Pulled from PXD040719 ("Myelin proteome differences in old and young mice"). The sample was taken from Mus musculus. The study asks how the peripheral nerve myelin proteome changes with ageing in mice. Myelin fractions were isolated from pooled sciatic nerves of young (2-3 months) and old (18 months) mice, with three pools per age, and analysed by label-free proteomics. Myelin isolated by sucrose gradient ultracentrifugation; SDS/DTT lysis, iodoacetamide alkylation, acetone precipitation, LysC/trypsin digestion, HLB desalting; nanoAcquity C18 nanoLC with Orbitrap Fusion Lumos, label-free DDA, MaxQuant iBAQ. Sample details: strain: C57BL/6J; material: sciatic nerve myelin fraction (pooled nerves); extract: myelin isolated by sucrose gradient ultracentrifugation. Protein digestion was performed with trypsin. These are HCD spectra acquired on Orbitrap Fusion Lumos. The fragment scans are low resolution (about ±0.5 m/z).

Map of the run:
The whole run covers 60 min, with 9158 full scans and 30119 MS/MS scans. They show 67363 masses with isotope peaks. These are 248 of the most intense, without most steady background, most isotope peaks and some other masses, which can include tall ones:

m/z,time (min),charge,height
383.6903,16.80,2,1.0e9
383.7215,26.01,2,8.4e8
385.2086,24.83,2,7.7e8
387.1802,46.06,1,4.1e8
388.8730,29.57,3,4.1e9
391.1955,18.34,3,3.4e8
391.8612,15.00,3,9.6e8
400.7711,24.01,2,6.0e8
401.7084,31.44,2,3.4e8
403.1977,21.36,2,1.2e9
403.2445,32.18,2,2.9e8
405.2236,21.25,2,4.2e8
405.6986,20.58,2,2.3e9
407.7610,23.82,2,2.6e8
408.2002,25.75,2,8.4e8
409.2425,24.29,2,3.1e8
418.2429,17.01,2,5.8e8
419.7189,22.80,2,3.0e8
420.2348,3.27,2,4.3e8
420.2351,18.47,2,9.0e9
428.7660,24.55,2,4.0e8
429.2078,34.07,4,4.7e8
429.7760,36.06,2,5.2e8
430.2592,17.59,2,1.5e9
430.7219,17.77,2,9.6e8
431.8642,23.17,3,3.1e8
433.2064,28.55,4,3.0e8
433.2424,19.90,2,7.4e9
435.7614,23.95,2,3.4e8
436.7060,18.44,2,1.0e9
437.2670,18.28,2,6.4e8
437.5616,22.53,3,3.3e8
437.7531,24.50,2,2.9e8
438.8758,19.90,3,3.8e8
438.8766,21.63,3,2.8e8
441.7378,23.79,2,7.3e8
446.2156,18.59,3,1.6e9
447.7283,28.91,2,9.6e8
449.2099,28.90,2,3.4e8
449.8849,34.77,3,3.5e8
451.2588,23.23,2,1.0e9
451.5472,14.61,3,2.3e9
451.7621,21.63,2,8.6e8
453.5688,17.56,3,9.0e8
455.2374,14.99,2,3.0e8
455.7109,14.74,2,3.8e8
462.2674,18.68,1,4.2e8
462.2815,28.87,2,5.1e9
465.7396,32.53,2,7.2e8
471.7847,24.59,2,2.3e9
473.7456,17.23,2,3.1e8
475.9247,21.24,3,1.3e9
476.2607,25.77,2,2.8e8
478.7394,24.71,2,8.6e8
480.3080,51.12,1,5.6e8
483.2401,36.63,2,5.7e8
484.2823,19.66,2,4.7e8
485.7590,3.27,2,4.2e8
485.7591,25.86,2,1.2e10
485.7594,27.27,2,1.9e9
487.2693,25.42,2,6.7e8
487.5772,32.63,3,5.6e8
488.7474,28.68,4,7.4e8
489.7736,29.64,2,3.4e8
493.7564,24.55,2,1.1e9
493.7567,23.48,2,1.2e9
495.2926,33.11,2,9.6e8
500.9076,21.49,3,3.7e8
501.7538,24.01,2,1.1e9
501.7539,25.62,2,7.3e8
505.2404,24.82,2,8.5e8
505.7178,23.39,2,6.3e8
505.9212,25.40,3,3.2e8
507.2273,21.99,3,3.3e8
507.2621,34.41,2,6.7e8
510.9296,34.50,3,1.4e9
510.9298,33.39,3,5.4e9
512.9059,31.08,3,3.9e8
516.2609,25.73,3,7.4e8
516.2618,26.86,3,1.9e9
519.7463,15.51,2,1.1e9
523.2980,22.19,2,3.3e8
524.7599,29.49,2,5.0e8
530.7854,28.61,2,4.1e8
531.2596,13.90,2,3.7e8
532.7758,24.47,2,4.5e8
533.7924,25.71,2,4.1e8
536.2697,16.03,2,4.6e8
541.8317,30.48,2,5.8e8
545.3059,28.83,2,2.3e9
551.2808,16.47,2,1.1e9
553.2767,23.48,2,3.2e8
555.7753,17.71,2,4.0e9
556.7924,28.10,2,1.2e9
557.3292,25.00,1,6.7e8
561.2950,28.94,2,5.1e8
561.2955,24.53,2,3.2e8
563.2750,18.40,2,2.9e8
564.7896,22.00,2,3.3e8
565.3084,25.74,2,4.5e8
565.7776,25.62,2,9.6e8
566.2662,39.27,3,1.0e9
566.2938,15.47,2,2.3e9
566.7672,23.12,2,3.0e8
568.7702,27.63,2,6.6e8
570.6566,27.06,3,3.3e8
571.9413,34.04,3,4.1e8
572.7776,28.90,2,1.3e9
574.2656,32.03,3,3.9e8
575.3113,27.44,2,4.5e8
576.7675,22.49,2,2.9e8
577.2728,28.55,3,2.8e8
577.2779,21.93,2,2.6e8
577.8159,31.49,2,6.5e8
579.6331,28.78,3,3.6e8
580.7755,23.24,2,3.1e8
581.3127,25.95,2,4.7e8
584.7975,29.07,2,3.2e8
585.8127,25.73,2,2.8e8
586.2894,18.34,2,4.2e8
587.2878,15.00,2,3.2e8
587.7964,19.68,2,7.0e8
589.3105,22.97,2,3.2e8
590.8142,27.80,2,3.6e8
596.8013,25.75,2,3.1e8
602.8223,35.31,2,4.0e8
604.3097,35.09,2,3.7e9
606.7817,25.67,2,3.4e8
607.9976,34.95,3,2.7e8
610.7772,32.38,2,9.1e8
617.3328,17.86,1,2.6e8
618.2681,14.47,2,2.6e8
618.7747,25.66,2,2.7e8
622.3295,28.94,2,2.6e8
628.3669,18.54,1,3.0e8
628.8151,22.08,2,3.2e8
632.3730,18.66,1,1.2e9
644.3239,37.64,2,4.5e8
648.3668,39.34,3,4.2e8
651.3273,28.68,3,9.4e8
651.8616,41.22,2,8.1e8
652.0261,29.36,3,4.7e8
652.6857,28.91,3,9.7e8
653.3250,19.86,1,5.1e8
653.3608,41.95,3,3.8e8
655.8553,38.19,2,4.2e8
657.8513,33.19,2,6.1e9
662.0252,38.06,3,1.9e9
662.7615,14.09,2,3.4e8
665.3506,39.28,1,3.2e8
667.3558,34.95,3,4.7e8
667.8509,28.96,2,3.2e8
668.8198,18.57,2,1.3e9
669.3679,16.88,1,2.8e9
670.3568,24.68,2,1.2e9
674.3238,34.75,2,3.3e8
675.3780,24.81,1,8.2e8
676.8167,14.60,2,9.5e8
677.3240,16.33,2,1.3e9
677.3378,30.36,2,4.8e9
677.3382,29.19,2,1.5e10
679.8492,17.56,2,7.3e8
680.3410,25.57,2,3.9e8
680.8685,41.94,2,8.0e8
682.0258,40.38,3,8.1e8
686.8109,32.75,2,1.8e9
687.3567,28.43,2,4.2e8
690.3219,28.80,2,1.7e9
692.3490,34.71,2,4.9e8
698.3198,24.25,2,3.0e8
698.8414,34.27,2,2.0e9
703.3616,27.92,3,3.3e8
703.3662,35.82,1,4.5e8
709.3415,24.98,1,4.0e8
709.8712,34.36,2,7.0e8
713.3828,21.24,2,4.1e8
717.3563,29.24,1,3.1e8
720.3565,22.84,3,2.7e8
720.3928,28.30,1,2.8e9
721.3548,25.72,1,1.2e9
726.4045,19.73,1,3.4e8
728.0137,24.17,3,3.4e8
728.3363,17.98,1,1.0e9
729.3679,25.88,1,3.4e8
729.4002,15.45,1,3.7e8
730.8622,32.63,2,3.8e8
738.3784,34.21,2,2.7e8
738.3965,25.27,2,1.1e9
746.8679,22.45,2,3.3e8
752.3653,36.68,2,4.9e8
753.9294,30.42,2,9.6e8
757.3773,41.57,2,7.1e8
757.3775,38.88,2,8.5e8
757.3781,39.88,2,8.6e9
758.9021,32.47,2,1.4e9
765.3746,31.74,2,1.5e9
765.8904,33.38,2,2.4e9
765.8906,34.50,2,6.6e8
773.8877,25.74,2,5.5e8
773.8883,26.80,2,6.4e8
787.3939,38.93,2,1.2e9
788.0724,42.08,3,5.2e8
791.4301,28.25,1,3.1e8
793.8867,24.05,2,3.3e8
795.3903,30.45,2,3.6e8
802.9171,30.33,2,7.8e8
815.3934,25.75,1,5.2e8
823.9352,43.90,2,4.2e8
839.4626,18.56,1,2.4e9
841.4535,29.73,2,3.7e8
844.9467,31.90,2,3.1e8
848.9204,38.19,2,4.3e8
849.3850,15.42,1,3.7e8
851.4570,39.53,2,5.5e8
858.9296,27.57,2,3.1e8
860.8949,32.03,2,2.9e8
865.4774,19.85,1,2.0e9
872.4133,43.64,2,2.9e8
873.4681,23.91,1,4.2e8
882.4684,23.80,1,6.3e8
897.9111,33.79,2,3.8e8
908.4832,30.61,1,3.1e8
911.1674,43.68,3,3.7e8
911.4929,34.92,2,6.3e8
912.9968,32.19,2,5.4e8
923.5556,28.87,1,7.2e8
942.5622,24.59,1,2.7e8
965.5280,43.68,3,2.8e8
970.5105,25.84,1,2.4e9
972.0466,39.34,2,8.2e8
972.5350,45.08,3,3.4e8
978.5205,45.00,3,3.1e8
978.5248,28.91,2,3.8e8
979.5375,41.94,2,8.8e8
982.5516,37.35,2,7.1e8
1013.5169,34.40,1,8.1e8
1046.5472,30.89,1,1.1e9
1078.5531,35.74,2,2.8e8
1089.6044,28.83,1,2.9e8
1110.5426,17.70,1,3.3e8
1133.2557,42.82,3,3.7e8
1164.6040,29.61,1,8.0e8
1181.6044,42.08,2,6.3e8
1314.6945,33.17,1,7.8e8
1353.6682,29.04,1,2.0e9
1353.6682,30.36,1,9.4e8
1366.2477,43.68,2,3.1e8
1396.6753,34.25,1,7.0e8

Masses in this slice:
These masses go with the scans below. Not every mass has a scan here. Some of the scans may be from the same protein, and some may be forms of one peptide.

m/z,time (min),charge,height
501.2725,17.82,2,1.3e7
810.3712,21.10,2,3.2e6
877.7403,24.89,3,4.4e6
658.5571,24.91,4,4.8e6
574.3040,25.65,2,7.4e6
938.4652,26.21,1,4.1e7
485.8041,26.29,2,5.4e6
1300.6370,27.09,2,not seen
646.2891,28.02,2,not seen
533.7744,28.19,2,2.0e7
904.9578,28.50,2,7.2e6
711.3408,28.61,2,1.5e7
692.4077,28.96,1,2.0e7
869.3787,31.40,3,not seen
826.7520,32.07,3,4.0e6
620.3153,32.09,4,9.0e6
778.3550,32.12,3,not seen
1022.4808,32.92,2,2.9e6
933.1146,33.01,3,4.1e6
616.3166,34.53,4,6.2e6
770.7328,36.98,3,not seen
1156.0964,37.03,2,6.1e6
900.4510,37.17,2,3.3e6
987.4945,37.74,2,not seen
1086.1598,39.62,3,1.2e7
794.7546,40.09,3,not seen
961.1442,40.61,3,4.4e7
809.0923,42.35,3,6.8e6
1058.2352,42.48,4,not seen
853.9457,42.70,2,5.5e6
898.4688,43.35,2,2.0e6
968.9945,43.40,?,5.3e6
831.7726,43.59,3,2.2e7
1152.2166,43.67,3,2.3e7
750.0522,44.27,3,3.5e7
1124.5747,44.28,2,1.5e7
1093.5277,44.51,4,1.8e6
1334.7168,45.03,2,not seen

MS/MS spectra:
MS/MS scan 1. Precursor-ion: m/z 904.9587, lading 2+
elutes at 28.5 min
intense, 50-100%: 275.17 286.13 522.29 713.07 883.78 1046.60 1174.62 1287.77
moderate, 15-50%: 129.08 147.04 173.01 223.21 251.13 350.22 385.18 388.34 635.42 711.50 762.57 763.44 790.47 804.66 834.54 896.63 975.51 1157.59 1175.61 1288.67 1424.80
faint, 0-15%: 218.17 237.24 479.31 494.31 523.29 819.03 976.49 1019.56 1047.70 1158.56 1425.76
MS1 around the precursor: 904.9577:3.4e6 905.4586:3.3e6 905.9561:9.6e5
Leading candidate: (carb)-EIVHIQAGQCGNQIGAK (confidence 45%); (carb)-EIVHLQAGQCGNQIGAK (confidence 45%)
Leucine and isoleucine cannot be told apart here.
Marked peaks for the leading candidate: 147.04 -> y1, 218.17 -> y2, 275.17 -> y3, 388.34 -> y4, 790.47 -> y8, 975.51 -> y10, 1046.60 -> y11, 1174.62 -> y12, 1287.77 -> y13, 1424.80 -> y14, 713.07 -> y14^2+, 762.57 -> y15^2+, 819.03 -> y16^2+, 173.01 -> b1, 286.13 -> b2, 385.18 -> b3, 522.29 -> b4, 635.42 -> b5, 763.44 -> b6, 834.54 -> b7, 1019.56 -> b9, 711.50 -> b13^2+, 129.08 -> y1-H2O, 1157.59 -> y12-NH3, 494.31 -> a4, 523.29 -> b4 M+1, 976.49 -> y10 M+1, 1047.70 -> y11 M+1, 1158.56 -> y12-NH3 M+1, 1175.61 -> y12 M+1, 1288.67 -> y13 M+1, 1425.76 -> y14 M+1

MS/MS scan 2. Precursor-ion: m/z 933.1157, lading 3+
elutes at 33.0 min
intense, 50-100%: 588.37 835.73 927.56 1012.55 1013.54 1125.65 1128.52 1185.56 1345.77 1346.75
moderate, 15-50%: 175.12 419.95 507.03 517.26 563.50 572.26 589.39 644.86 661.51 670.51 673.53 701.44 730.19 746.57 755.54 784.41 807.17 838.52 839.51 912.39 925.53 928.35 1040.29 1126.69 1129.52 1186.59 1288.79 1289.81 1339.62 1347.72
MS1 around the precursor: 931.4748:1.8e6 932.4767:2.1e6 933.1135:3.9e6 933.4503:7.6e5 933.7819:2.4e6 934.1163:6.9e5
Leading candidate: NWRDPDQTDGPGLGYLSSHIANVER (confidence 99%)
Marked peaks: 175.12 -> y1, 517.26 -> y4, 588.37 -> y5, 701.44 -> y6, 838.52 -> y7, 419.95 -> y7^2+, 925.53 -> y8, 1012.55 -> y9, 1125.65 -> y10, 563.50 -> y10^2+, 1288.79 -> y11, 644.86 -> y11^2+, 1345.77 -> y12, 673.53 -> y12^2+, 730.19 -> y13^2+, 807.17 -> y15^2+, 835.73 -> y16^2+, 572.26 -> b4, 784.41 -> b6, 912.39 -> b7, 1128.52 -> b9, 1185.56 -> b10, 1339.62 -> b12, 670.51 -> b12^2+, 755.54 -> b14^2+, 661.51 -> b12-H2O^2+, 746.57 -> b14-H2O^2+, 1040.29 -> b19-H2O^2+, 507.03 -> y9^2+ or b8^2+, 927.56 -> parent-H2O^3+, 589.39 -> y5 M+1, 839.51 -> y7 M+1, 1126.69 -> y10 M+1, 1129.52 -> b9 M+1, 1186.59 -> b10 M+1, 1289.81 -> y11 M+1, 1346.75 -> y12 M+1

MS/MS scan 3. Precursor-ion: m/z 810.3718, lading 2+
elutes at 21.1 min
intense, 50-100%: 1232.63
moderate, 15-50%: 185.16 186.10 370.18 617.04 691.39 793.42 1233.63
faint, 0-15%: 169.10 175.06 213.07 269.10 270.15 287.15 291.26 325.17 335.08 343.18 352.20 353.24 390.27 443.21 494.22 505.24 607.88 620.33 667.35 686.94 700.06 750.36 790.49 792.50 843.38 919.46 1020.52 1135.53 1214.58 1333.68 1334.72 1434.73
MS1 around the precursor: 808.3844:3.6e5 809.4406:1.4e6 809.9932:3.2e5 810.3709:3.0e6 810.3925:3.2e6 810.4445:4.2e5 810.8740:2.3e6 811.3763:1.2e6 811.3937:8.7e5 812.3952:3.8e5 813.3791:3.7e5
Leading candidate: GQTTPDTEVADDVGSK (confidence 99%)
Marked peaks: 291.26 -> y3, 390.27 -> y4, 505.24 -> y5, 620.33 -> y6, 691.39 -> y7, 790.49 -> y8, 919.46 -> y9, 1020.52 -> y10, 1135.53 -> y11, 1232.63 -> y12, 617.04 -> y12^2+, 1333.68 -> y13, 667.35 -> y13^2+, 1434.73 -> y14, 186.10 -> b2, 287.15 -> b3, 1214.58 -> y12-H2O, 607.88 -> y12-H2O^2+, 169.10 -> b2-NH3, 269.10 -> b3-H2O, 370.18 -> b4-H2O, 1233.63 -> y12 M+1, 1334.72 -> y13 M+1

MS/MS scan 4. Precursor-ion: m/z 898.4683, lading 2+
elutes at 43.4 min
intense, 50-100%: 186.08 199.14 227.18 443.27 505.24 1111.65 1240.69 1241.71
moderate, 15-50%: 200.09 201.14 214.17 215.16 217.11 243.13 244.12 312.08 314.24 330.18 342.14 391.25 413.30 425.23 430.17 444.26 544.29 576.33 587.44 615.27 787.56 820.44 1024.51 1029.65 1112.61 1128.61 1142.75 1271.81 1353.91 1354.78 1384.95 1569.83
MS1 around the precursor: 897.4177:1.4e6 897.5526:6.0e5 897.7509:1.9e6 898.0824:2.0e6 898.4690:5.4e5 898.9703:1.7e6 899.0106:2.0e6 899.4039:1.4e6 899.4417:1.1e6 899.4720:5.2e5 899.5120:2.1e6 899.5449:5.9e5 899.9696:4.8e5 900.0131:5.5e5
Leading candidate: ILSEIESGFMLANPFK (confidence 99%)
Marked peaks: 391.25 -> y3, 505.24 -> y4, 576.33 -> y5, 820.44 -> y7, 1024.51 -> y9, 1111.65 -> y10, 1240.69 -> y11, 1353.91 -> y12, 1569.83 -> y14, 227.18 -> b2, 314.24 -> b3, 443.27 -> b4, 425.23 -> b4-H2O, 199.14 -> a2, 444.26 -> b4 M+1, 1112.61 -> y10 M+1, 1241.71 -> y11 M+1, 1354.78 -> y12 M+1

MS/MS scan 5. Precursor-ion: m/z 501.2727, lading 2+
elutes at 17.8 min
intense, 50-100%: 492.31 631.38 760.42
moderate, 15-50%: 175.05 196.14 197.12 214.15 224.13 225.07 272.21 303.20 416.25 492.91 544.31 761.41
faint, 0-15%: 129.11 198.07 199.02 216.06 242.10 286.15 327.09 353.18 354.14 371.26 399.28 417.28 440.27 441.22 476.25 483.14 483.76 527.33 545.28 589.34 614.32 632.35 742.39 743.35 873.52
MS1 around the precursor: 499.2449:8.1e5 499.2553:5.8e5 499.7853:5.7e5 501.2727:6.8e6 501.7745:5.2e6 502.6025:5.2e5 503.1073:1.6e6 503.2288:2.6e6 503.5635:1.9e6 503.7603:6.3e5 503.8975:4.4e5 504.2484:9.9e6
Leading candidate: QLESQLQR (confidence 99%)
Marked peaks: 175.05 -> y1, 303.20 -> y2, 416.25 -> y3, 544.31 -> y4, 631.38 -> y5, 760.42 -> y6, 873.52 -> y7, 242.10 -> b2, 371.26 -> b3, 286.15 -> y2-NH3, 399.28 -> y3-NH3, 527.33 -> y4-NH3, 614.32 -> y5-NH3, 742.39 -> y6-H2O, 224.13 -> b2-H2O, 225.07 -> b2-NH3, 353.18 -> b3-H2O, 354.14 -> b3-NH3, 440.27 -> b4-H2O, 214.15 -> a2, 492.31 -> parent-H2O^2+, 417.28 -> y3 M+1, 545.28 -> y4 M+1, 632.35 -> y5 M+1, 761.41 -> y6 M+1

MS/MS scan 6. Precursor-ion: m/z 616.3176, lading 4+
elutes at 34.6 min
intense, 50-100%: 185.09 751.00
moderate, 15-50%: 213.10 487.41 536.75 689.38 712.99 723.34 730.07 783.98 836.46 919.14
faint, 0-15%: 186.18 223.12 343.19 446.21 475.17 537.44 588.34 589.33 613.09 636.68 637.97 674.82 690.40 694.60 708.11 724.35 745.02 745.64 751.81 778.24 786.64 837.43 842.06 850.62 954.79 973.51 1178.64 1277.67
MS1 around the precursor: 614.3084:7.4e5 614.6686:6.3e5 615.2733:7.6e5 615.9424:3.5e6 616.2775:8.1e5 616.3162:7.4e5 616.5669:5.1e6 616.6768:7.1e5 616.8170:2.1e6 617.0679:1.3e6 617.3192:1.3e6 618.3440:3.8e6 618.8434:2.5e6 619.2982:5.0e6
Leading candidate: LVNDLAHQLAISDVHLSMENSR (confidence 99%)
Marked peaks: 723.34 -> y6, 836.46 -> y7, 973.51 -> y8, 536.75 -> y9^2+, 637.97 -> y11^2+, 694.60 -> y12^2+, 730.07 -> y13^2+, 786.64 -> y14^2+, 850.62 -> y15^2+, 919.14 -> y16^2+, 613.09 -> y16^3+, 954.79 -> y17^2+, 636.68 -> y17^3+, 712.99 -> y19^3+, 751.00 -> y20^3+, 783.98 -> y21^3+, 213.10 -> b2, 446.21 -> b8^2+, 745.64 -> b14^2+, 185.09 -> a2, 724.35 -> y6 M+1, 837.43 -> y7 M+1

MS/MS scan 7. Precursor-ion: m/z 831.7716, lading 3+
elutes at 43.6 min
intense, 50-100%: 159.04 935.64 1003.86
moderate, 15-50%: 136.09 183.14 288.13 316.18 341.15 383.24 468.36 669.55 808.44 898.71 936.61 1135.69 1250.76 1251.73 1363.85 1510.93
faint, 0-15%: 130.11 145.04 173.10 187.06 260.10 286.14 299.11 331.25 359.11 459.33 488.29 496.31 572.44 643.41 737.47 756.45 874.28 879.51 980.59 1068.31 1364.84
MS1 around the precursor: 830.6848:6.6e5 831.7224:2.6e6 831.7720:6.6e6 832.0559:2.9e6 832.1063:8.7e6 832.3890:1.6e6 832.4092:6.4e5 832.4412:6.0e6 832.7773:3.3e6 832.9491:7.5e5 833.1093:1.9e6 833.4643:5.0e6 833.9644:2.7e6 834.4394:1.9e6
Leading candidate: ATWEPIGDLFIDSLPEHIQAIK (confidence 99%)
Marked peaks: 459.33 -> y4, 572.44 -> y5, 935.64 -> y8, 468.36 -> y8^2+, 1135.69 -> y10, 1250.76 -> y11, 1363.85 -> y12, 1510.93 -> y13, 898.71 -> y16^2+, 1003.86 -> y18^2+, 669.55 -> y18^3+, 1068.31 -> y19^2+, 808.44 -> y21^3+, 173.10 -> b2, 359.11 -> b3, 488.29 -> b4, 130.11 -> y1-NH3, 341.15 -> b3-H2O, 737.47 -> b7-H2O, 331.25 -> y3 or a3, 159.04 -> Imm-W, 936.61 -> y8 M+1, 1251.73 -> y11 M+1, 1364.84 -> y12 M+1

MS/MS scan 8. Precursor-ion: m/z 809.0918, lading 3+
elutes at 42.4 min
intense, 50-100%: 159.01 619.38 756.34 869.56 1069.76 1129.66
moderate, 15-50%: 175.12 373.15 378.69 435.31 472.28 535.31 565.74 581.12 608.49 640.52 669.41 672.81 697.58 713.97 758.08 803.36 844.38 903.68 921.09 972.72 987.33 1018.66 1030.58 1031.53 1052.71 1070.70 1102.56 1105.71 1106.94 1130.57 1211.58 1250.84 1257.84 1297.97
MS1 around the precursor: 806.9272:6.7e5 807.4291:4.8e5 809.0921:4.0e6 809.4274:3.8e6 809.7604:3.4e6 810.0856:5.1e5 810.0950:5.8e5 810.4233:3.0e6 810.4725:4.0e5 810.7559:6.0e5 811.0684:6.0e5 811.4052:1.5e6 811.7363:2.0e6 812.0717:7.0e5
Leading candidate: (carb)-LREDEGTWVQVSLLHFVPTR (confidence 45%); another sequence or form (confidence 55%)
Marked peaks: 175.12 -> y1, 373.15 -> y3, 472.28 -> y4, 619.38 -> y5, 756.34 -> y6, 378.69 -> y6^2+, 869.56 -> y7, 435.31 -> y7^2+, 1069.76 -> y9, 535.31 -> y9^2+, 581.12 -> y15^3+, 844.38 -> b7, 1030.58 -> b8, 1129.66 -> b9, 565.74 -> b9^2+, 1257.84 -> b10, 1052.71 -> y9-NH3, 803.36 -> parent-H2O^3+, 159.01 -> Imm-W, 1070.70 -> y9 M+1, 1130.57 -> b9 M+1

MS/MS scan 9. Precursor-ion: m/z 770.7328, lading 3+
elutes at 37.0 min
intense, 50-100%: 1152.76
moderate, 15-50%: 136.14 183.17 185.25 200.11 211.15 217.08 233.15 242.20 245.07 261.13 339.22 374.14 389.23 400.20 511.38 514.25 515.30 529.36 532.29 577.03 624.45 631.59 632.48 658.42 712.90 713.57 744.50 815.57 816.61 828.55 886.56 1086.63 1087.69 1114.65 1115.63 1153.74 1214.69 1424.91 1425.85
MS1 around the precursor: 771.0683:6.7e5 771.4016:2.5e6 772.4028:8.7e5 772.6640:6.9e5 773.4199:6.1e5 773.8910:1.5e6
Leading candidate: DEELSAQLPLQGDVALVQQEK (confidence 99%)
Marked peaks: 532.29 -> y4, 631.59 -> y5, 744.50 -> y6, 815.57 -> y7, 1086.63 -> y10, 1214.69 -> y11, 1424.91 -> y13, 712.90 -> y13^2+, 245.07 -> b2, 374.14 -> b3, 886.56 -> b8, 514.25 -> y4-H2O, 217.08 -> a2, 515.30 -> y4-NH3 or y9^2+, 632.48 -> y5 M+1, 816.61 -> y7 M+1, 1087.69 -> y10 M+1, 1425.85 -> y13 M+1

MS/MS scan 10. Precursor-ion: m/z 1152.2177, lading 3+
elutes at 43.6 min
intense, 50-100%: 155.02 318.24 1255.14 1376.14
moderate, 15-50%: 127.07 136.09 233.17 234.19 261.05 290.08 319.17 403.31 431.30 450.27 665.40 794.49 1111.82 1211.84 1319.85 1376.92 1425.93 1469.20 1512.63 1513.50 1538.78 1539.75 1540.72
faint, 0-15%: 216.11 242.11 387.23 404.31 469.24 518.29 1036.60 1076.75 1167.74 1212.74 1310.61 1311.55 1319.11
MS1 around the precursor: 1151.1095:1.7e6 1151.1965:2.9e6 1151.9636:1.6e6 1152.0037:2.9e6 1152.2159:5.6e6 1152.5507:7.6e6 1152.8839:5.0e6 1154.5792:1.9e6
Leading candidate: GPYISSVLESAQAFLSQ(deam)HPFEELEESQSESK (confidence 50%); GPYISSVLESAQAFLSQHPFEELEESQSESK with an M+1 precursor (confidence 20%); GPYISSVLESAQ(deam)AFLSQHPFEELEESQSESK (confidence 15%)
Deamidation and a 13C precursor both add about 1 Da.
Marked peaks for the leading candidate: 234.19 -> y2, 450.27 -> y4, 665.40 -> y6, 794.49 -> y7, 1036.60 -> y9, 1538.78 -> y13, 1076.75 -> y18^2+, 1211.84 -> y21^2+, 1255.14 -> y22^2+, 1319.85 -> y23^2+, 1376.14 -> y24^2+, 1425.93 -> y25^2+, 1469.20 -> y26^2+, 1512.63 -> y27^2+, 155.02 -> b2, 318.24 -> b3, 431.30 -> b4, 518.29 -> b5, 1310.61 -> y23-H2O^2+, 127.07 -> a2, 403.31 -> a4, 216.11 -> y2-H2O or b4^2+, 290.08 -> a3 or y5^2+, 136.09 -> Imm-Y, 1539.75 -> y13 M+1

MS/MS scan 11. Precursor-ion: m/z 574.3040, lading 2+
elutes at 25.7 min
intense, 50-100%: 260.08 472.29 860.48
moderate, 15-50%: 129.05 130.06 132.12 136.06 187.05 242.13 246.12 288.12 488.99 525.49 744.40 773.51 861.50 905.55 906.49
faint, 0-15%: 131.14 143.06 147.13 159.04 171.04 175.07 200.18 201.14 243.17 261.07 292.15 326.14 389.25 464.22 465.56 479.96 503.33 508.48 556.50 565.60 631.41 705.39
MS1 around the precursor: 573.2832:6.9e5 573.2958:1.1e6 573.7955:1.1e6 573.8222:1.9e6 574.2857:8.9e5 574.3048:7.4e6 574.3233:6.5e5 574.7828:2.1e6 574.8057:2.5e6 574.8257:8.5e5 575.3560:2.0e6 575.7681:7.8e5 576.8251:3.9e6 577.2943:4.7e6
Leading candidate: TWSTVTPEVK (confidence 90%)
Marked peaks: 147.13 -> y1, 246.12 -> y2, 472.29 -> y4, 773.51 -> y7, 860.48 -> y8, 288.12 -> b2, 129.05 -> y1-H2O, 260.08 -> a2, 565.60 -> parent-H2O^2+, 159.04 -> Imm-W, 861.50 -> y8 M+1

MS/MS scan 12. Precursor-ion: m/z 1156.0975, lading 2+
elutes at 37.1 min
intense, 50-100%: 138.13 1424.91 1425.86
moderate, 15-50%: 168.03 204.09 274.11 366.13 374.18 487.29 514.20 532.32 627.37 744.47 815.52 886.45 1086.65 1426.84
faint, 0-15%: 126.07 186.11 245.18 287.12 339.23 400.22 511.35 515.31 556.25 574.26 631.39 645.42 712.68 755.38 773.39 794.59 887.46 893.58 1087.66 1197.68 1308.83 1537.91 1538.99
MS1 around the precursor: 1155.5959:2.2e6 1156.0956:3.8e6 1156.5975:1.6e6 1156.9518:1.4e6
Leading candidate: DEELSAQLPLQGDVALVQQEK with an M+1 precursor (confidence 99%)
Marked peaks: 532.32 -> y4, 631.39 -> y5, 744.47 -> y6, 815.52 -> y7, 1086.65 -> y10, 1424.91 -> y13, 1537.91 -> y14, 245.18 -> b2, 374.18 -> b3, 487.29 -> b4, 574.26 -> b5, 645.42 -> b6, 773.39 -> b7, 886.45 -> b8, 1197.68 -> y11-NH3, 556.25 -> b5-H2O, 627.37 -> b6-H2O, 755.38 -> b7-H2O, 887.46 -> b8 M+1, 1087.66 -> y10 M+1, 1425.86 -> y13 M+1, 1538.99 -> y14 M+1

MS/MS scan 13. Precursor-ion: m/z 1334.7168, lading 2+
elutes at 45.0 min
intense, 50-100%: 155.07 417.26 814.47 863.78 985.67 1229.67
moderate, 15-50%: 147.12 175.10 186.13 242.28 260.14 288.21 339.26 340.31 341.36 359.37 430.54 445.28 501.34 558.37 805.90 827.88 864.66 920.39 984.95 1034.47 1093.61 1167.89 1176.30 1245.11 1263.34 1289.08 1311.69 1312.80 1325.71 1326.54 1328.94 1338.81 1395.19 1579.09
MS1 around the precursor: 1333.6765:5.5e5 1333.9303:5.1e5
Leading candidate: NAMQIVGFLDHEAEAVLEVVAAVLK with an M+2 precursor (confidence 99%)
Marked peaks: 147.12 -> y1, 260.14 -> y2, 359.37 -> y3, 430.54 -> y4, 501.34 -> y5, 1311.69 -> y13, 186.13 -> b2, 445.28 -> b4, 558.37 -> b5, 863.78 -> b16^2+, 242.28 -> y2-H2O, 341.36 -> y3-H2O, 1093.61 -> y11-H2O, 417.26 -> a4, 1312.80 -> y13 M+1

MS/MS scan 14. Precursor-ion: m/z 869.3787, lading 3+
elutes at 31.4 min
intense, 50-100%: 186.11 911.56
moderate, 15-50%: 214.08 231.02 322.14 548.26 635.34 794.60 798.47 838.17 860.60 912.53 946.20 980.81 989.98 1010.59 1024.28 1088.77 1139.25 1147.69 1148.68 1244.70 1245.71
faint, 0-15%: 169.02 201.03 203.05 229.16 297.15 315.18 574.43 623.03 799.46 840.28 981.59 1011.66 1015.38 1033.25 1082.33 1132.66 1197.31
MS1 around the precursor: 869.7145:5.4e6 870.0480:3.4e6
Leading candidate: NVTESSS(ph)FSGGDNPHVLYSPEFR (confidence 45%); NVTESS(ph)SFSGGDNPHVLYSPEFR (confidence 25%); NVTES(ph)SSFSGGDNPHVLYSPEFR (confidence 20%); NVTESSSFS(ph)GGDNPHVLYSPEFR (confidence 10%)
The peaks do not settle the modification site.
Marked peaks for the leading candidate: 322.14 -> y2, 548.26 -> y4, 635.34 -> y5, 798.47 -> y6, 1010.59 -> y8, 1147.69 -> y9, 574.43 -> y9^2+, 1244.70 -> y10, 623.03 -> y10^2+, 794.60 -> y14^2+, 838.17 -> y15^2+, 1082.33 -> y19^2+, 1197.31 -> y21^2+, 214.08 -> b2, 315.18 -> b3, 946.20 -> y17-H3PO4^2+, 1033.25 -> y19-H3PO4^2+, 297.15 -> b3-H2O, 186.11 -> a2, 911.56 -> y7 or y16^2+, 799.46 -> y6 M+1, 1011.66 -> y8 M+1, 1245.71 -> y10 M+1

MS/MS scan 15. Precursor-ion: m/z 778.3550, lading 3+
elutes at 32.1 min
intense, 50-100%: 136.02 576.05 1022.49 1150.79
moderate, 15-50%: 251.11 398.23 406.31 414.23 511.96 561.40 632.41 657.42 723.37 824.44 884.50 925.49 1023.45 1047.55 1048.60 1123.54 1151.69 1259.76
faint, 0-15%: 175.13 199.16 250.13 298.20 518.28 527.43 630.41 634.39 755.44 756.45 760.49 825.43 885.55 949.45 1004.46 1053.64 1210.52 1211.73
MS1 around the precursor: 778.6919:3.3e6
Leading candidate: LHYPIMEYYTPTTSSENMR (confidence 99%)
Marked peaks: 175.13 -> y1, 723.37 -> y6, 824.44 -> y7, 925.49 -> y8, 1022.49 -> y9, 511.96 -> y9^2+, 1123.54 -> y10, 251.11 -> b2, 414.23 -> b3, 884.50 -> b7, 1047.55 -> b8, 1210.52 -> b9, 1004.46 -> y9-H2O, 755.44 -> b6 or b12^2+, 136.02 -> Imm-Y, 825.43 -> y7 M+1, 885.55 -> b7 M+1, 1023.45 -> y9 M+1, 1048.60 -> b8 M+1

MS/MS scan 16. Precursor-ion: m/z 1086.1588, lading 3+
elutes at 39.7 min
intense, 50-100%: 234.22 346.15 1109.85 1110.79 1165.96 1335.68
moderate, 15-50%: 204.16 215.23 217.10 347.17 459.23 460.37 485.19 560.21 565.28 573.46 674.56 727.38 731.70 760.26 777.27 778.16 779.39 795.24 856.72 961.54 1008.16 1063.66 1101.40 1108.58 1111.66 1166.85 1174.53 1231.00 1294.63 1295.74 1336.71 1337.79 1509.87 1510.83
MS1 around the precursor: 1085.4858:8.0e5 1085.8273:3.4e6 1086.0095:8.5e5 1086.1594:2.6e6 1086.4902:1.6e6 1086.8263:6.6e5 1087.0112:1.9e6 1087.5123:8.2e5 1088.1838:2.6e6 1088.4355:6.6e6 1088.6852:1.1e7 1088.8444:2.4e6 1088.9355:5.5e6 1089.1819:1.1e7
Leading candidate: ECENCDCLQGFQLTHSLGGGTGSGMGTLLISK (confidence 90%)
Marked peaks: 234.22 -> y2, 460.37 -> y4, 573.46 -> y5, 674.56 -> y6, 731.70 -> y7, 1063.66 -> y11, 1335.68 -> y15, 1008.16 -> y21^2+, 1109.85 -> y23^2+, 1174.53 -> y24^2+, 1231.00 -> y25^2+, 961.54 -> b17^2+, 459.23 -> b4-NH3, 1336.71 -> y15 M+1

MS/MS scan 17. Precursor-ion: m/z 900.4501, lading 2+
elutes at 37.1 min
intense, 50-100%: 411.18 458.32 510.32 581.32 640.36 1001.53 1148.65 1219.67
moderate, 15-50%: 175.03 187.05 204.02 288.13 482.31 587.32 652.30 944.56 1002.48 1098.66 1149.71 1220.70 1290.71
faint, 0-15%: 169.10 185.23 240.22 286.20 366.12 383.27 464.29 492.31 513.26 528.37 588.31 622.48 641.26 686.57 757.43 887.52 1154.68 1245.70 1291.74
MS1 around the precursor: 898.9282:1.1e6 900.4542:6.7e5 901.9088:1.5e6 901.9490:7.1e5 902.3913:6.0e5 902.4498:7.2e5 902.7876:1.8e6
Leading candidate: (pyro)-QLGEVAAFGGSNVEPSVR (confidence 99%)
Marked peaks: 175.03 -> y1, 458.32 -> y4, 587.32 -> y5, 887.52 -> y8, 944.56 -> y9, 1001.53 -> y10, 1148.65 -> y11, 1219.67 -> y12, 1290.71 -> y13, 411.18 -> b4, 510.32 -> b5, 581.32 -> b6, 652.30 -> b7, 492.31 -> b5-H2O, 383.27 -> a4, 482.31 -> a5, 686.57 -> y6 or y14-H2O^2+, 588.31 -> y5 M+1, 1002.48 -> y10 M+1, 1149.71 -> y11 M+1, 1220.70 -> y12 M+1, 1291.74 -> y13 M+1

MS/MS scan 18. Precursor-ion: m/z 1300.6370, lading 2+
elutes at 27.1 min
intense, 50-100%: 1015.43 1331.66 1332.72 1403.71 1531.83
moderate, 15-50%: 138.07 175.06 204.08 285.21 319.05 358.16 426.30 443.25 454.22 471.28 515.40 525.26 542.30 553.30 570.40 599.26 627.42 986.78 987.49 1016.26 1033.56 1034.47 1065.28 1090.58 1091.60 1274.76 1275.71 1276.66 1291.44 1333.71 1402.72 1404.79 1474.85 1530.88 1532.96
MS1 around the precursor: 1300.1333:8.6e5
Leading candidate: no peptide assigned

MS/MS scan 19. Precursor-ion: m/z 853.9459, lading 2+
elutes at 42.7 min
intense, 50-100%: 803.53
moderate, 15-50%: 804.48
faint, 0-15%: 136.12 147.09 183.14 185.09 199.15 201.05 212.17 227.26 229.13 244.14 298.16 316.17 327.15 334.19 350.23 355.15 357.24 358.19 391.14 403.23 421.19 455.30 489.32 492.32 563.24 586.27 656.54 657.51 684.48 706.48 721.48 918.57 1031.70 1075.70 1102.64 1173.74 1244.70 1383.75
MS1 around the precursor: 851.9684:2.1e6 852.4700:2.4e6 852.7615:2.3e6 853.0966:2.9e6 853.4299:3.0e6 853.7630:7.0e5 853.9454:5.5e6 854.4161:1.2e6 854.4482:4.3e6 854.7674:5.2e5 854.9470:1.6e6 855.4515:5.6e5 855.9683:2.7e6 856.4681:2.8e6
Leading candidate: LSDFAAALDPPLFMAK (confidence 99%)
Marked peaks: 147.09 -> y1, 706.48 -> y6, 803.53 -> y7, 918.57 -> y8, 1031.70 -> y9, 1102.64 -> y10, 1173.74 -> y11, 1244.70 -> y12, 316.17 -> b3, 183.14 -> b2-H2O, 298.16 -> b3-H2O, 804.48 -> y7 M+1

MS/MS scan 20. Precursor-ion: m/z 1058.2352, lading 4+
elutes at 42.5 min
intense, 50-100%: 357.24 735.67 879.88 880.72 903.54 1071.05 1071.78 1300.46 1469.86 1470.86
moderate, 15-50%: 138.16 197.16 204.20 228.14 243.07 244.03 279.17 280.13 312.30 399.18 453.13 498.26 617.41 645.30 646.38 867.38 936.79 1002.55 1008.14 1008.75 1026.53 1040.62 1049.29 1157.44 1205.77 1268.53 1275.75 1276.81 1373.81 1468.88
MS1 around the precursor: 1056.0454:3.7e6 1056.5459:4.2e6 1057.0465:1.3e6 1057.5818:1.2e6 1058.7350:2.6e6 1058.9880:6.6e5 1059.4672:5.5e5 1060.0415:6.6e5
Leading candidate: LNEIDFYEAFMEEPM(ox)TIPDKPNSEEEIVSFVEEHR (confidence 45%); LNEIDFYEAFM(ox)EEPMTIPDKPNSEEEIVSFVEEHR (confidence 15%); another sequence or form (confidence 40%)
The peaks do not settle the modification site.
Marked peaks for the leading candidate: 312.30 -> y2, 903.54 -> y7, 1002.55 -> y8, 1071.05 -> y18^2+, 1300.46 -> y22^2+, 228.14 -> b2, 357.24 -> b3, 867.38 -> y22^3+ or a7, 1373.81 -> y11 or b11

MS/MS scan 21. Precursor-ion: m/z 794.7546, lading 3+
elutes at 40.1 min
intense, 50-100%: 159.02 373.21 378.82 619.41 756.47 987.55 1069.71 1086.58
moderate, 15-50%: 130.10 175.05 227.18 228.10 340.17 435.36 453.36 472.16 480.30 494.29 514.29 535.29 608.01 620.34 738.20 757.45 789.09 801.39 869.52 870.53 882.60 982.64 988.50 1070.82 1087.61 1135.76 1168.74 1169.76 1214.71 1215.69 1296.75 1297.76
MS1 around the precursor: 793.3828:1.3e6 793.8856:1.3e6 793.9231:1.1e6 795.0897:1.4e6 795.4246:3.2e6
Leading candidate: LREDEGTWVQVSLLHFVPTR (confidence 99%)
Marked peaks: 175.05 -> y1, 373.21 -> y3, 472.16 -> y4, 619.41 -> y5, 756.47 -> y6, 378.82 -> y6^2+, 869.52 -> y7, 435.36 -> y7^2+, 982.64 -> y8, 1069.71 -> y9, 1168.74 -> y10, 1296.75 -> y11, 514.29 -> b4, 801.39 -> b7, 987.55 -> b8, 494.29 -> b8^2+, 1086.58 -> b9, 1214.71 -> b10, 608.01 -> b10^2+, 882.60 -> b15^2+, 789.09 -> parent-H2O^3+, 159.02 -> Imm-W, 620.34 -> y5 M+1, 988.50 -> b8 M+1, 1070.82 -> y9 M+1, 1087.61 -> b9 M+1, 1169.76 -> y10 M+1, 1215.69 -> b10 M+1, 1297.76 -> y11 M+1

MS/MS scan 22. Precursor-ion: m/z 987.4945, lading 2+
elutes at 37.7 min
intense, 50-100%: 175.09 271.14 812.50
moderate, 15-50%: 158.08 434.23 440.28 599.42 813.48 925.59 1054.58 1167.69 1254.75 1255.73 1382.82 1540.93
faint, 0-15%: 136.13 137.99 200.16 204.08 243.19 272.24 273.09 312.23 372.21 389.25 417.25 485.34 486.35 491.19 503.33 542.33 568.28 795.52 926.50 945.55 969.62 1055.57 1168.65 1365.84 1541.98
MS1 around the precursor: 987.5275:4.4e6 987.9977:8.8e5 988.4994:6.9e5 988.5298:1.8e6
Leading candidate: (carb)-NLYGTQSLELPFQGAHR (confidence 85%); another sequence or form (confidence 15%)
Marked peaks: 175.09 -> y1, 312.23 -> y2, 440.28 -> y4, 568.28 -> y5, 812.50 -> y7, 925.59 -> y8, 1054.58 -> y9, 1167.69 -> y10, 1254.75 -> y11, 1382.82 -> y12, 1540.93 -> y14, 158.08 -> b1, 271.14 -> b2, 434.23 -> b3, 491.19 -> b4, 795.52 -> y7-NH3, 417.25 -> b3-NH3, 243.19 -> a2, 136.13 -> Imm-Y, 813.48 -> y7 M+1, 926.50 -> y8 M+1, 1055.57 -> y9 M+1, 1168.65 -> y10 M+1, 1255.73 -> y11 M+1, 1541.98 -> y14 M+1

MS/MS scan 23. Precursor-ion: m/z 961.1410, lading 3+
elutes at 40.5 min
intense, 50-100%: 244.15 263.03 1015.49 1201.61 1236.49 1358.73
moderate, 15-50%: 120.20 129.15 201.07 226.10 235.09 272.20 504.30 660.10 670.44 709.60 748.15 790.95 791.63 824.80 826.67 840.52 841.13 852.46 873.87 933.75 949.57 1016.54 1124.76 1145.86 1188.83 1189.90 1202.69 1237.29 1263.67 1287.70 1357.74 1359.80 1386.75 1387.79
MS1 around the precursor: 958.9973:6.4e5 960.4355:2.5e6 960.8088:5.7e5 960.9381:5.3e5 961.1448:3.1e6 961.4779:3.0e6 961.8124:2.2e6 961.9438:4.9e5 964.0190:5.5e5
Leading candidate: FDFPDELRPAVVHGVWYFNSPYPK with an M+1 precursor (confidence 80%); FDFPDELRPAVVHGVWYFN(deam)SPYPK (confidence 5%); another sequence or form (confidence 15%)
Marked peaks for the leading candidate: 244.15 -> y2, 504.30 -> y4, 852.46 -> y7, 1015.49 -> y8, 1201.61 -> y9, 1357.74 -> y11, 748.15 -> y12^2+, 1236.49 -> y21^2+, 824.80 -> y21^3+, 263.03 -> b2, 1287.70 -> b11, 1386.75 -> b12, 790.95 -> b14^2+, 840.52 -> b15^2+, 933.75 -> b16^2+, 1145.86 -> b19^2+, 129.15 -> y1-H2O, 226.10 -> y2-H2O, 235.09 -> a2, 120.20 -> Imm-F, 1016.54 -> y8 M+1, 1202.69 -> y9 M+1, 1387.79 -> b12 M+1

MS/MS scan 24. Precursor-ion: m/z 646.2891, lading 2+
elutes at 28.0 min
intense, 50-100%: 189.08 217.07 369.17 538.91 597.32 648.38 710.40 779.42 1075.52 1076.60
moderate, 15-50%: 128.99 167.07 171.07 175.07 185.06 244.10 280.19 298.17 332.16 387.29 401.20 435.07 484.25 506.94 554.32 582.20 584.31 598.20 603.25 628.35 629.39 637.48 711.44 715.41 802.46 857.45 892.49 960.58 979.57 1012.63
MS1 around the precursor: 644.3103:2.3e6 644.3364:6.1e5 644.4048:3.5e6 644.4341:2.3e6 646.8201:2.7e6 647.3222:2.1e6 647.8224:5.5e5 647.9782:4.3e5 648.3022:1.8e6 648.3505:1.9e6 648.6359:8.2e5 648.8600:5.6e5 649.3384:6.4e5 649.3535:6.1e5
Leading candidate: SEDCFILDHGR (confidence 99%)
Marked peaks: 175.07 -> y1, 369.17 -> y3, 484.25 -> y4, 597.32 -> y5, 710.40 -> y6, 857.45 -> y7, 960.58 -> y8, 1075.52 -> y9, 603.25 -> y10^2+, 217.07 -> b2, 332.16 -> b3, 435.07 -> b4, 582.20 -> b5, 189.08 -> a2, 637.48 -> parent-H2O^2+, 598.20 -> y5 M+1, 711.44 -> y6 M+1, 1076.60 -> y9 M+1

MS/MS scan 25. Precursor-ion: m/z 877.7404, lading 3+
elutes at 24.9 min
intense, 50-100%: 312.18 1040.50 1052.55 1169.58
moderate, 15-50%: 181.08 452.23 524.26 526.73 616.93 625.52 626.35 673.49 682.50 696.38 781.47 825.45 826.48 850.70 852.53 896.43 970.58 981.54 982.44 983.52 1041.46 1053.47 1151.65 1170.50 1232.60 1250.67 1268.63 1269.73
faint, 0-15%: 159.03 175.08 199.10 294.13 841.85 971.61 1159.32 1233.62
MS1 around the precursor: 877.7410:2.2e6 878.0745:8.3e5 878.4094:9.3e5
Leading candidate: WQHEEAAEAPTLVEGSAEATPDHR (confidence 99%)
Marked peaks: 175.08 -> y1, 312.18 -> y2, 524.26 -> y4, 625.52 -> y5, 696.38 -> y6, 825.45 -> y7, 896.43 -> y8, 983.52 -> y9, 1040.50 -> y10, 1169.58 -> y11, 1268.63 -> y12, 1159.32 -> y22^2+, 452.23 -> b3, 852.53 -> b7, 981.54 -> b8, 1052.55 -> b9, 526.73 -> b9^2+, 1232.60 -> b11-H2O, 673.49 -> b12-H2O^2+, 682.50 -> b12^2+ or y13-H2O^2+, 781.47 -> b6 or y15-H2O^2+, 1151.65 -> b22-H2O^2+ or y11-H2O, 1250.67 -> b11 or y12-H2O, 626.35 -> y5 M+1, 826.48 -> y7 M+1, 982.44 -> b8 M+1, 1041.46 -> y10 M+1, 1053.47 -> b9 M+1, 1170.50 -> y11 M+1, 1269.73 -> y12 M+1

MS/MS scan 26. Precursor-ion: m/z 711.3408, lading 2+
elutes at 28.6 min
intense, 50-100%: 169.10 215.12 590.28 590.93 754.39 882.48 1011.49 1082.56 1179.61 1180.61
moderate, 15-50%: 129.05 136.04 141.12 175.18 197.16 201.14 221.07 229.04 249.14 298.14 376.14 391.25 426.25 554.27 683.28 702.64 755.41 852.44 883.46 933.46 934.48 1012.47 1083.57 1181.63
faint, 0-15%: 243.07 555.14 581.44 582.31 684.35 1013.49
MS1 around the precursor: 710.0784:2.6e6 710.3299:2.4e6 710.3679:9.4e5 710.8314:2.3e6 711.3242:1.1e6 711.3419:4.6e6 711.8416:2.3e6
Leading candidate: ELPAEQAEYCIR (confidence 99%)
Marked peaks: 175.18 -> y1, 391.25 -> y3, 554.27 -> y4, 683.28 -> y5, 754.39 -> y6, 882.48 -> y7, 1011.49 -> y8, 1082.56 -> y9, 1179.61 -> y10, 590.28 -> y10^2+, 243.07 -> b2, 581.44 -> y10-H2O^2+, 215.12 -> a2, 702.64 -> parent-H2O^2+, 136.04 -> Imm-Y, 684.35 -> y5 M+1, 755.41 -> y6 M+1, 883.46 -> y7 M+1, 1012.47 -> y8 M+1, 1083.57 -> y9 M+1, 1180.61 -> y10 M+1

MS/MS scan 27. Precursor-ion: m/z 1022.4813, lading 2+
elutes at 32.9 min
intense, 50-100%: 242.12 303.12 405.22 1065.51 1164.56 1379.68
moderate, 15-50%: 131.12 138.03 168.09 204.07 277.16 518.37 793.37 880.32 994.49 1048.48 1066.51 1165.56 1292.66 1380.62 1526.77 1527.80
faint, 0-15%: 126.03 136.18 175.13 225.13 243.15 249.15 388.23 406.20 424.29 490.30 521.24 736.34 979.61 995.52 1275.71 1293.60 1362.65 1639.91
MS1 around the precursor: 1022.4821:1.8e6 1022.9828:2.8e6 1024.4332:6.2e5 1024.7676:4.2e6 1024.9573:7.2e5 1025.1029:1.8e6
Leading candidate: LQYLFSQVANSGSQCDQR (confidence 99%)
Marked peaks: 175.13 -> y1, 303.12 -> y2, 521.24 -> y4, 736.34 -> y6, 793.37 -> y7, 880.32 -> y8, 994.49 -> y9, 1065.51 -> y10, 1164.56 -> y11, 1292.66 -> y12, 1379.68 -> y13, 1526.77 -> y14, 1639.91 -> y15, 242.12 -> b2, 405.22 -> b3, 518.37 -> b4, 979.61 -> b8, 1048.48 -> y10-NH3, 1275.71 -> y12-NH3, 1362.65 -> y13-NH3, 225.13 -> b2-NH3, 388.23 -> b3-NH3, 490.30 -> a4, 136.18 -> Imm-Y, 406.20 -> b3 M+1, 995.52 -> y9 M+1, 1066.51 -> y10 M+1, 1165.56 -> y11 M+1, 1293.60 -> y12 M+1, 1380.62 -> y13 M+1, 1527.80 -> y14 M+1

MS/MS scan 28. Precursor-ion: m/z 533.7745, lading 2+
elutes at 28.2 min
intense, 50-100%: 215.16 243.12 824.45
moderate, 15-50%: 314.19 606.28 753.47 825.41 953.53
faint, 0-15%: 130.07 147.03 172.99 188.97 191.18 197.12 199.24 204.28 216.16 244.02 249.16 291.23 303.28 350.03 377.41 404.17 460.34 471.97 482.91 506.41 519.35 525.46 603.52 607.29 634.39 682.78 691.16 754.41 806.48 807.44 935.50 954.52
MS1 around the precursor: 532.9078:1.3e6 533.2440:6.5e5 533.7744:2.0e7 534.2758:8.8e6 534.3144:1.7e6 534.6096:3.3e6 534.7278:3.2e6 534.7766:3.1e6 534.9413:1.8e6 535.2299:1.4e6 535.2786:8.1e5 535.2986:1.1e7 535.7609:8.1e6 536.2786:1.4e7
Leading candidate: LEAFSDLSGK (confidence 99%)
Marked peaks: 147.03 -> y1, 204.28 -> y2, 291.23 -> y3, 404.17 -> y4, 519.35 -> y5, 606.28 -> y6, 753.47 -> y7, 377.41 -> y7^2+, 824.45 -> y8, 953.53 -> y9, 243.12 -> b2, 314.19 -> b3, 130.07 -> y1-NH3, 806.48 -> y8-H2O, 935.50 -> y9-H2O, 215.16 -> a2, 607.29 -> y6 M+1, 754.41 -> y7 M+1, 825.41 -> y8 M+1

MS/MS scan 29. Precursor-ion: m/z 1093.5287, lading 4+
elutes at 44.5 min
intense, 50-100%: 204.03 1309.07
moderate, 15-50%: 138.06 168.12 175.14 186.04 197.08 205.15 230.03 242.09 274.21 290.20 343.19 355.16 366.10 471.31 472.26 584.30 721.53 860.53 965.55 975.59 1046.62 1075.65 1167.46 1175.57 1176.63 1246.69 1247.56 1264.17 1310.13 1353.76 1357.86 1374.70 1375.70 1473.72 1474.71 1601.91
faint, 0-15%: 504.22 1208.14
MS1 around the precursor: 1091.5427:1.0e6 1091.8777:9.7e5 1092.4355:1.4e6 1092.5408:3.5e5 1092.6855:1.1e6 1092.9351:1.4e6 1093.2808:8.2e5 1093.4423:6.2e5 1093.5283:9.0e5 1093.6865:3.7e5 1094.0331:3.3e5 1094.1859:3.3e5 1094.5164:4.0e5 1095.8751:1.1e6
Leading candidate: QILATVIYESQLQLELPAVTPEDDGEYWCVAENQYGQR with an M+2 precursor (confidence 40%); QILATVIYESQ(deam)LQLELPAVTPEDDGEYWCVAENQYGQR with an M+1 precursor (confidence 10%); QILATVIYESQLQ(deam)LELPAVTPEDDGEYWCVAENQYGQR with an M+1 precursor (confidence 10%); another sequence or form (confidence 40%)
Deamidation and a 13C precursor both add about 1 Da.
Marked peaks for the leading candidate: 175.14 -> y1, 965.55 -> y8, 1167.46 -> y10, 584.30 -> y10^2+, 1264.17 -> y22^2+, 242.09 -> b2, 355.16 -> b3, 1246.69 -> b11, 1601.91 -> b28^2+, 343.19 -> y3-NH3, 721.53 -> b7-H2O, 1046.62 -> b19-H2O^2+ or y9-H2O, 1353.76 -> y11 or b25-H2O^2+, 1247.56 -> b11 M+1

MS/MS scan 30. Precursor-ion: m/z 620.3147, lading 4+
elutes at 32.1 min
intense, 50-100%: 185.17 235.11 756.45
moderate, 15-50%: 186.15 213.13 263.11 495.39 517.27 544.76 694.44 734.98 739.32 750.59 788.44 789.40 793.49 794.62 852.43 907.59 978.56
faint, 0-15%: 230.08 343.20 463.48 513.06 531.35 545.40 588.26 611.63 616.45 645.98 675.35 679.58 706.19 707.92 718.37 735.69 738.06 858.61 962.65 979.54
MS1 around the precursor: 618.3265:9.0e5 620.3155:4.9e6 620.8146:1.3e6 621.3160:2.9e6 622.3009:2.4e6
Against scan 6, this peptide measures about 15.99 Da heavier. Shared peaks include that scan's b2. Moved by the same mass, divided by the ion's charge: scan 6's y6 to 739.32, y7 to 852.43, y9^2+ to 544.76, y11^2+ to 645.98, y13^2+ to 738.06.
Leading candidate: LVNDLAHQLAISDVHLSM(ox)ENSR (confidence 99%)
Marked peaks: 739.32 -> y6, 852.43 -> y7, 495.39 -> y8^2+, 544.76 -> y9^2+, 645.98 -> y11^2+, 738.06 -> y13^2+, 858.61 -> y15^2+, 962.65 -> y17^2+, 718.37 -> y19^3+, 756.45 -> y20^3+, 789.40 -> y21^3+, 213.13 -> b2, 978.56 -> b18-H2O^2+, 185.17 -> a2

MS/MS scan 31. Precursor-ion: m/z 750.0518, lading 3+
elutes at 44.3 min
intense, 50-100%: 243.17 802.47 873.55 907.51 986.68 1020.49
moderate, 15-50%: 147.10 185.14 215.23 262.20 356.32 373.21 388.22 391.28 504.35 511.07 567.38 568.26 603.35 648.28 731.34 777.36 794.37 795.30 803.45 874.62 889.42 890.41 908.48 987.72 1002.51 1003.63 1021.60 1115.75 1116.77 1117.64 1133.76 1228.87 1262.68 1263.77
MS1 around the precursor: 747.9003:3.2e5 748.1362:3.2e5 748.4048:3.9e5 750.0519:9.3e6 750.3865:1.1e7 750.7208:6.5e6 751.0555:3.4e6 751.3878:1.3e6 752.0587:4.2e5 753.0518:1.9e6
Leading candidate: QFEMEELILELAAQVLEDK (confidence 99%)
Marked peaks: 147.10 -> y1, 262.20 -> y2, 391.28 -> y3, 504.35 -> y4, 603.35 -> y5, 731.34 -> y6, 802.47 -> y7, 873.55 -> y8, 986.68 -> y9, 1115.75 -> y10, 1228.87 -> y11, 794.37 -> b6, 907.51 -> b7, 1020.49 -> b8, 1133.76 -> b9, 567.38 -> b9^2+, 1262.68 -> b10, 373.21 -> y3-H2O, 388.22 -> b3-NH3, 648.28 -> b5-NH3, 777.36 -> b6-NH3, 889.42 -> b7-H2O, 1002.51 -> b8-H2O, 795.30 -> b6 M+1, 803.45 -> y7 M+1, 874.62 -> y8 M+1, 908.48 -> b7 M+1, 987.72 -> y9 M+1, 1021.60 -> b8 M+1, 1116.77 -> y10 M+1, 1263.77 -> b10 M+1

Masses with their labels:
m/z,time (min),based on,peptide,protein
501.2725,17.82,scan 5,QLESQLQR,Drp2
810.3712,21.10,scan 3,GQTTPDTEVADDVGSK,Drp2
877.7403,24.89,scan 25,WQHEEAAEAPTLVEGSAEATPDHR,Drp2
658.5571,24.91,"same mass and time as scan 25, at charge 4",WQHEEAAEAPTLVEGSAEATPDHR,Drp2
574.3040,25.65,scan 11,TWSTVTPEVK,-
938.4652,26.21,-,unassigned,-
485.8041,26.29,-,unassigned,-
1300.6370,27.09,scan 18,unassigned,-
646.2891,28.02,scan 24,SEDCFILDHGR,Gsn
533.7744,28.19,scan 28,LEAFSDLSGK,Drp2
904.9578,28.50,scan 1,(carb)-EIVHIQAGQCGNQIGAK (I or L uncertain),Tubb3 (or a close relative)
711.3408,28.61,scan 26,ELPAEQAEYCIR,Actn3
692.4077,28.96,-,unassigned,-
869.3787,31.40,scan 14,NVTESSS(ph)FSGGDNPHVLYSPEFR (site uncertain),Mag
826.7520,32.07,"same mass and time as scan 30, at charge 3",LVNDLAHQLAISDVHLSM(ox)ENSR,Drp2
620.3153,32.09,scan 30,LVNDLAHQLAISDVHLSM(ox)ENSR,Drp2
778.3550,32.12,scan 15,LHYPIMEYYTPTTSSENMR,Drp2
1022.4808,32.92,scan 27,LQYLFSQVANSGSQCDQR,Drp2
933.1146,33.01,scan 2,NWRDPDQTDGPGLGYLSSHIANVER,Gsn
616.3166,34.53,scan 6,LVNDLAHQLAISDVHLSMENSR,Drp2
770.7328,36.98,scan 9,DEELSAQLPLQGDVALVQQEK,Drp2
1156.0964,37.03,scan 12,DEELSAQLPLQGDVALVQQEK with an M+1 precursor,Drp2
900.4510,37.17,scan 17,(pyro)-QLGEVAAFGGSNVEPSVR,Drp2
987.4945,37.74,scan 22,(carb)-NLYGTQSLELPFQGAHR,Mag
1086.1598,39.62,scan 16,ECENCDCLQGFQLTHSLGGGTGSGMGTLLISK,Tubb3
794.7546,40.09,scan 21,LREDEGTWVQVSLLHFVPTR,Mag
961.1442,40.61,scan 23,FDFPDELRPAVVHGVWYFNSPYPK with an M+1 precursor (modification uncertain),Mag
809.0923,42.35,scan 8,(carb)-LREDEGTWVQVSLLHFVPTR (only a guess),"Mag, if the peptide is right"
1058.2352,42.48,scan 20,LNEIDFYEAFMEEPM(ox)TIPDKPNSEEEIVSFVEEHR (only a guess),"Casq1, if the peptide is right"
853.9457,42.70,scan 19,LSDFAAALDPPLFMAK,Scn7a
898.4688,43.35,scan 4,ILSEIESGFMLANPFK,Scn7a
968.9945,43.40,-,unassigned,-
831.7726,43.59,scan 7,ATWEPIGDLFIDSLPEHIQAIK,Drp2
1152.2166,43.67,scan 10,GPYISSVLESAQAFLSQ(deam)HPFEELEESQSESK (uncertain),Drp2
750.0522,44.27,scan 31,QFEMEELILELAAQVLEDK,Casq1
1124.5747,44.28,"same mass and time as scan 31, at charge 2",QFEMEELILELAAQVLEDK,Casq1
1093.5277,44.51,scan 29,QILATVIYESQLQLELPAVTPEDDGEYWCVAENQYGQR with an M+2 precursor (only a guess),"Mag, if the peptide is right"
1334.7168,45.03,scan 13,NAMQIVGFLDHEAEAVLEVVAAVLK with an M+2 precursor,Myo1b

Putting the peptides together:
- Scans 1 and 16: 2 peptides of Tubulin beta-3 chain (Tubb3, Q9ERD7). These scans cover residues 3-19 and 123-154 of its 450 residues. 1 of the peptides could also come from a close relative.
- Scans 2 and 24: 2 peptides of Gelsolin (Gsn, P13020). These scans cover residues 326-336 and 393-417 of its 780 residues.
- Scans 3, 5, 6, 7, 9, 10, 12, 15, 17, 25, 27, 28 and 30: 11 peptides of Dystrophin-related protein 2 (Drp2, Q05AA6). These scans cover residues 97-106, 122-142, 156-186, 255-276, 291-312, 512-529, 544-561, 649-667, 808-831, 862-869 and 907-922 of its 957 residues.
- Scans 4 and 19: 2 peptides of Sodium channel protein type 7 subunit alpha (Scn7a, B1AYL1). These scans cover residues 1538-1553 and 1595-1610 of its 1681 residues.
- Scans 14, 21, 22 and 23: 4 peptides of Myelin-associated glycoprotein (Mag, P20917). These scans cover residues 44-67, 189-208, 492-508 and 541-563 of its 627 residues. Scans 8 and 29 may belong here too.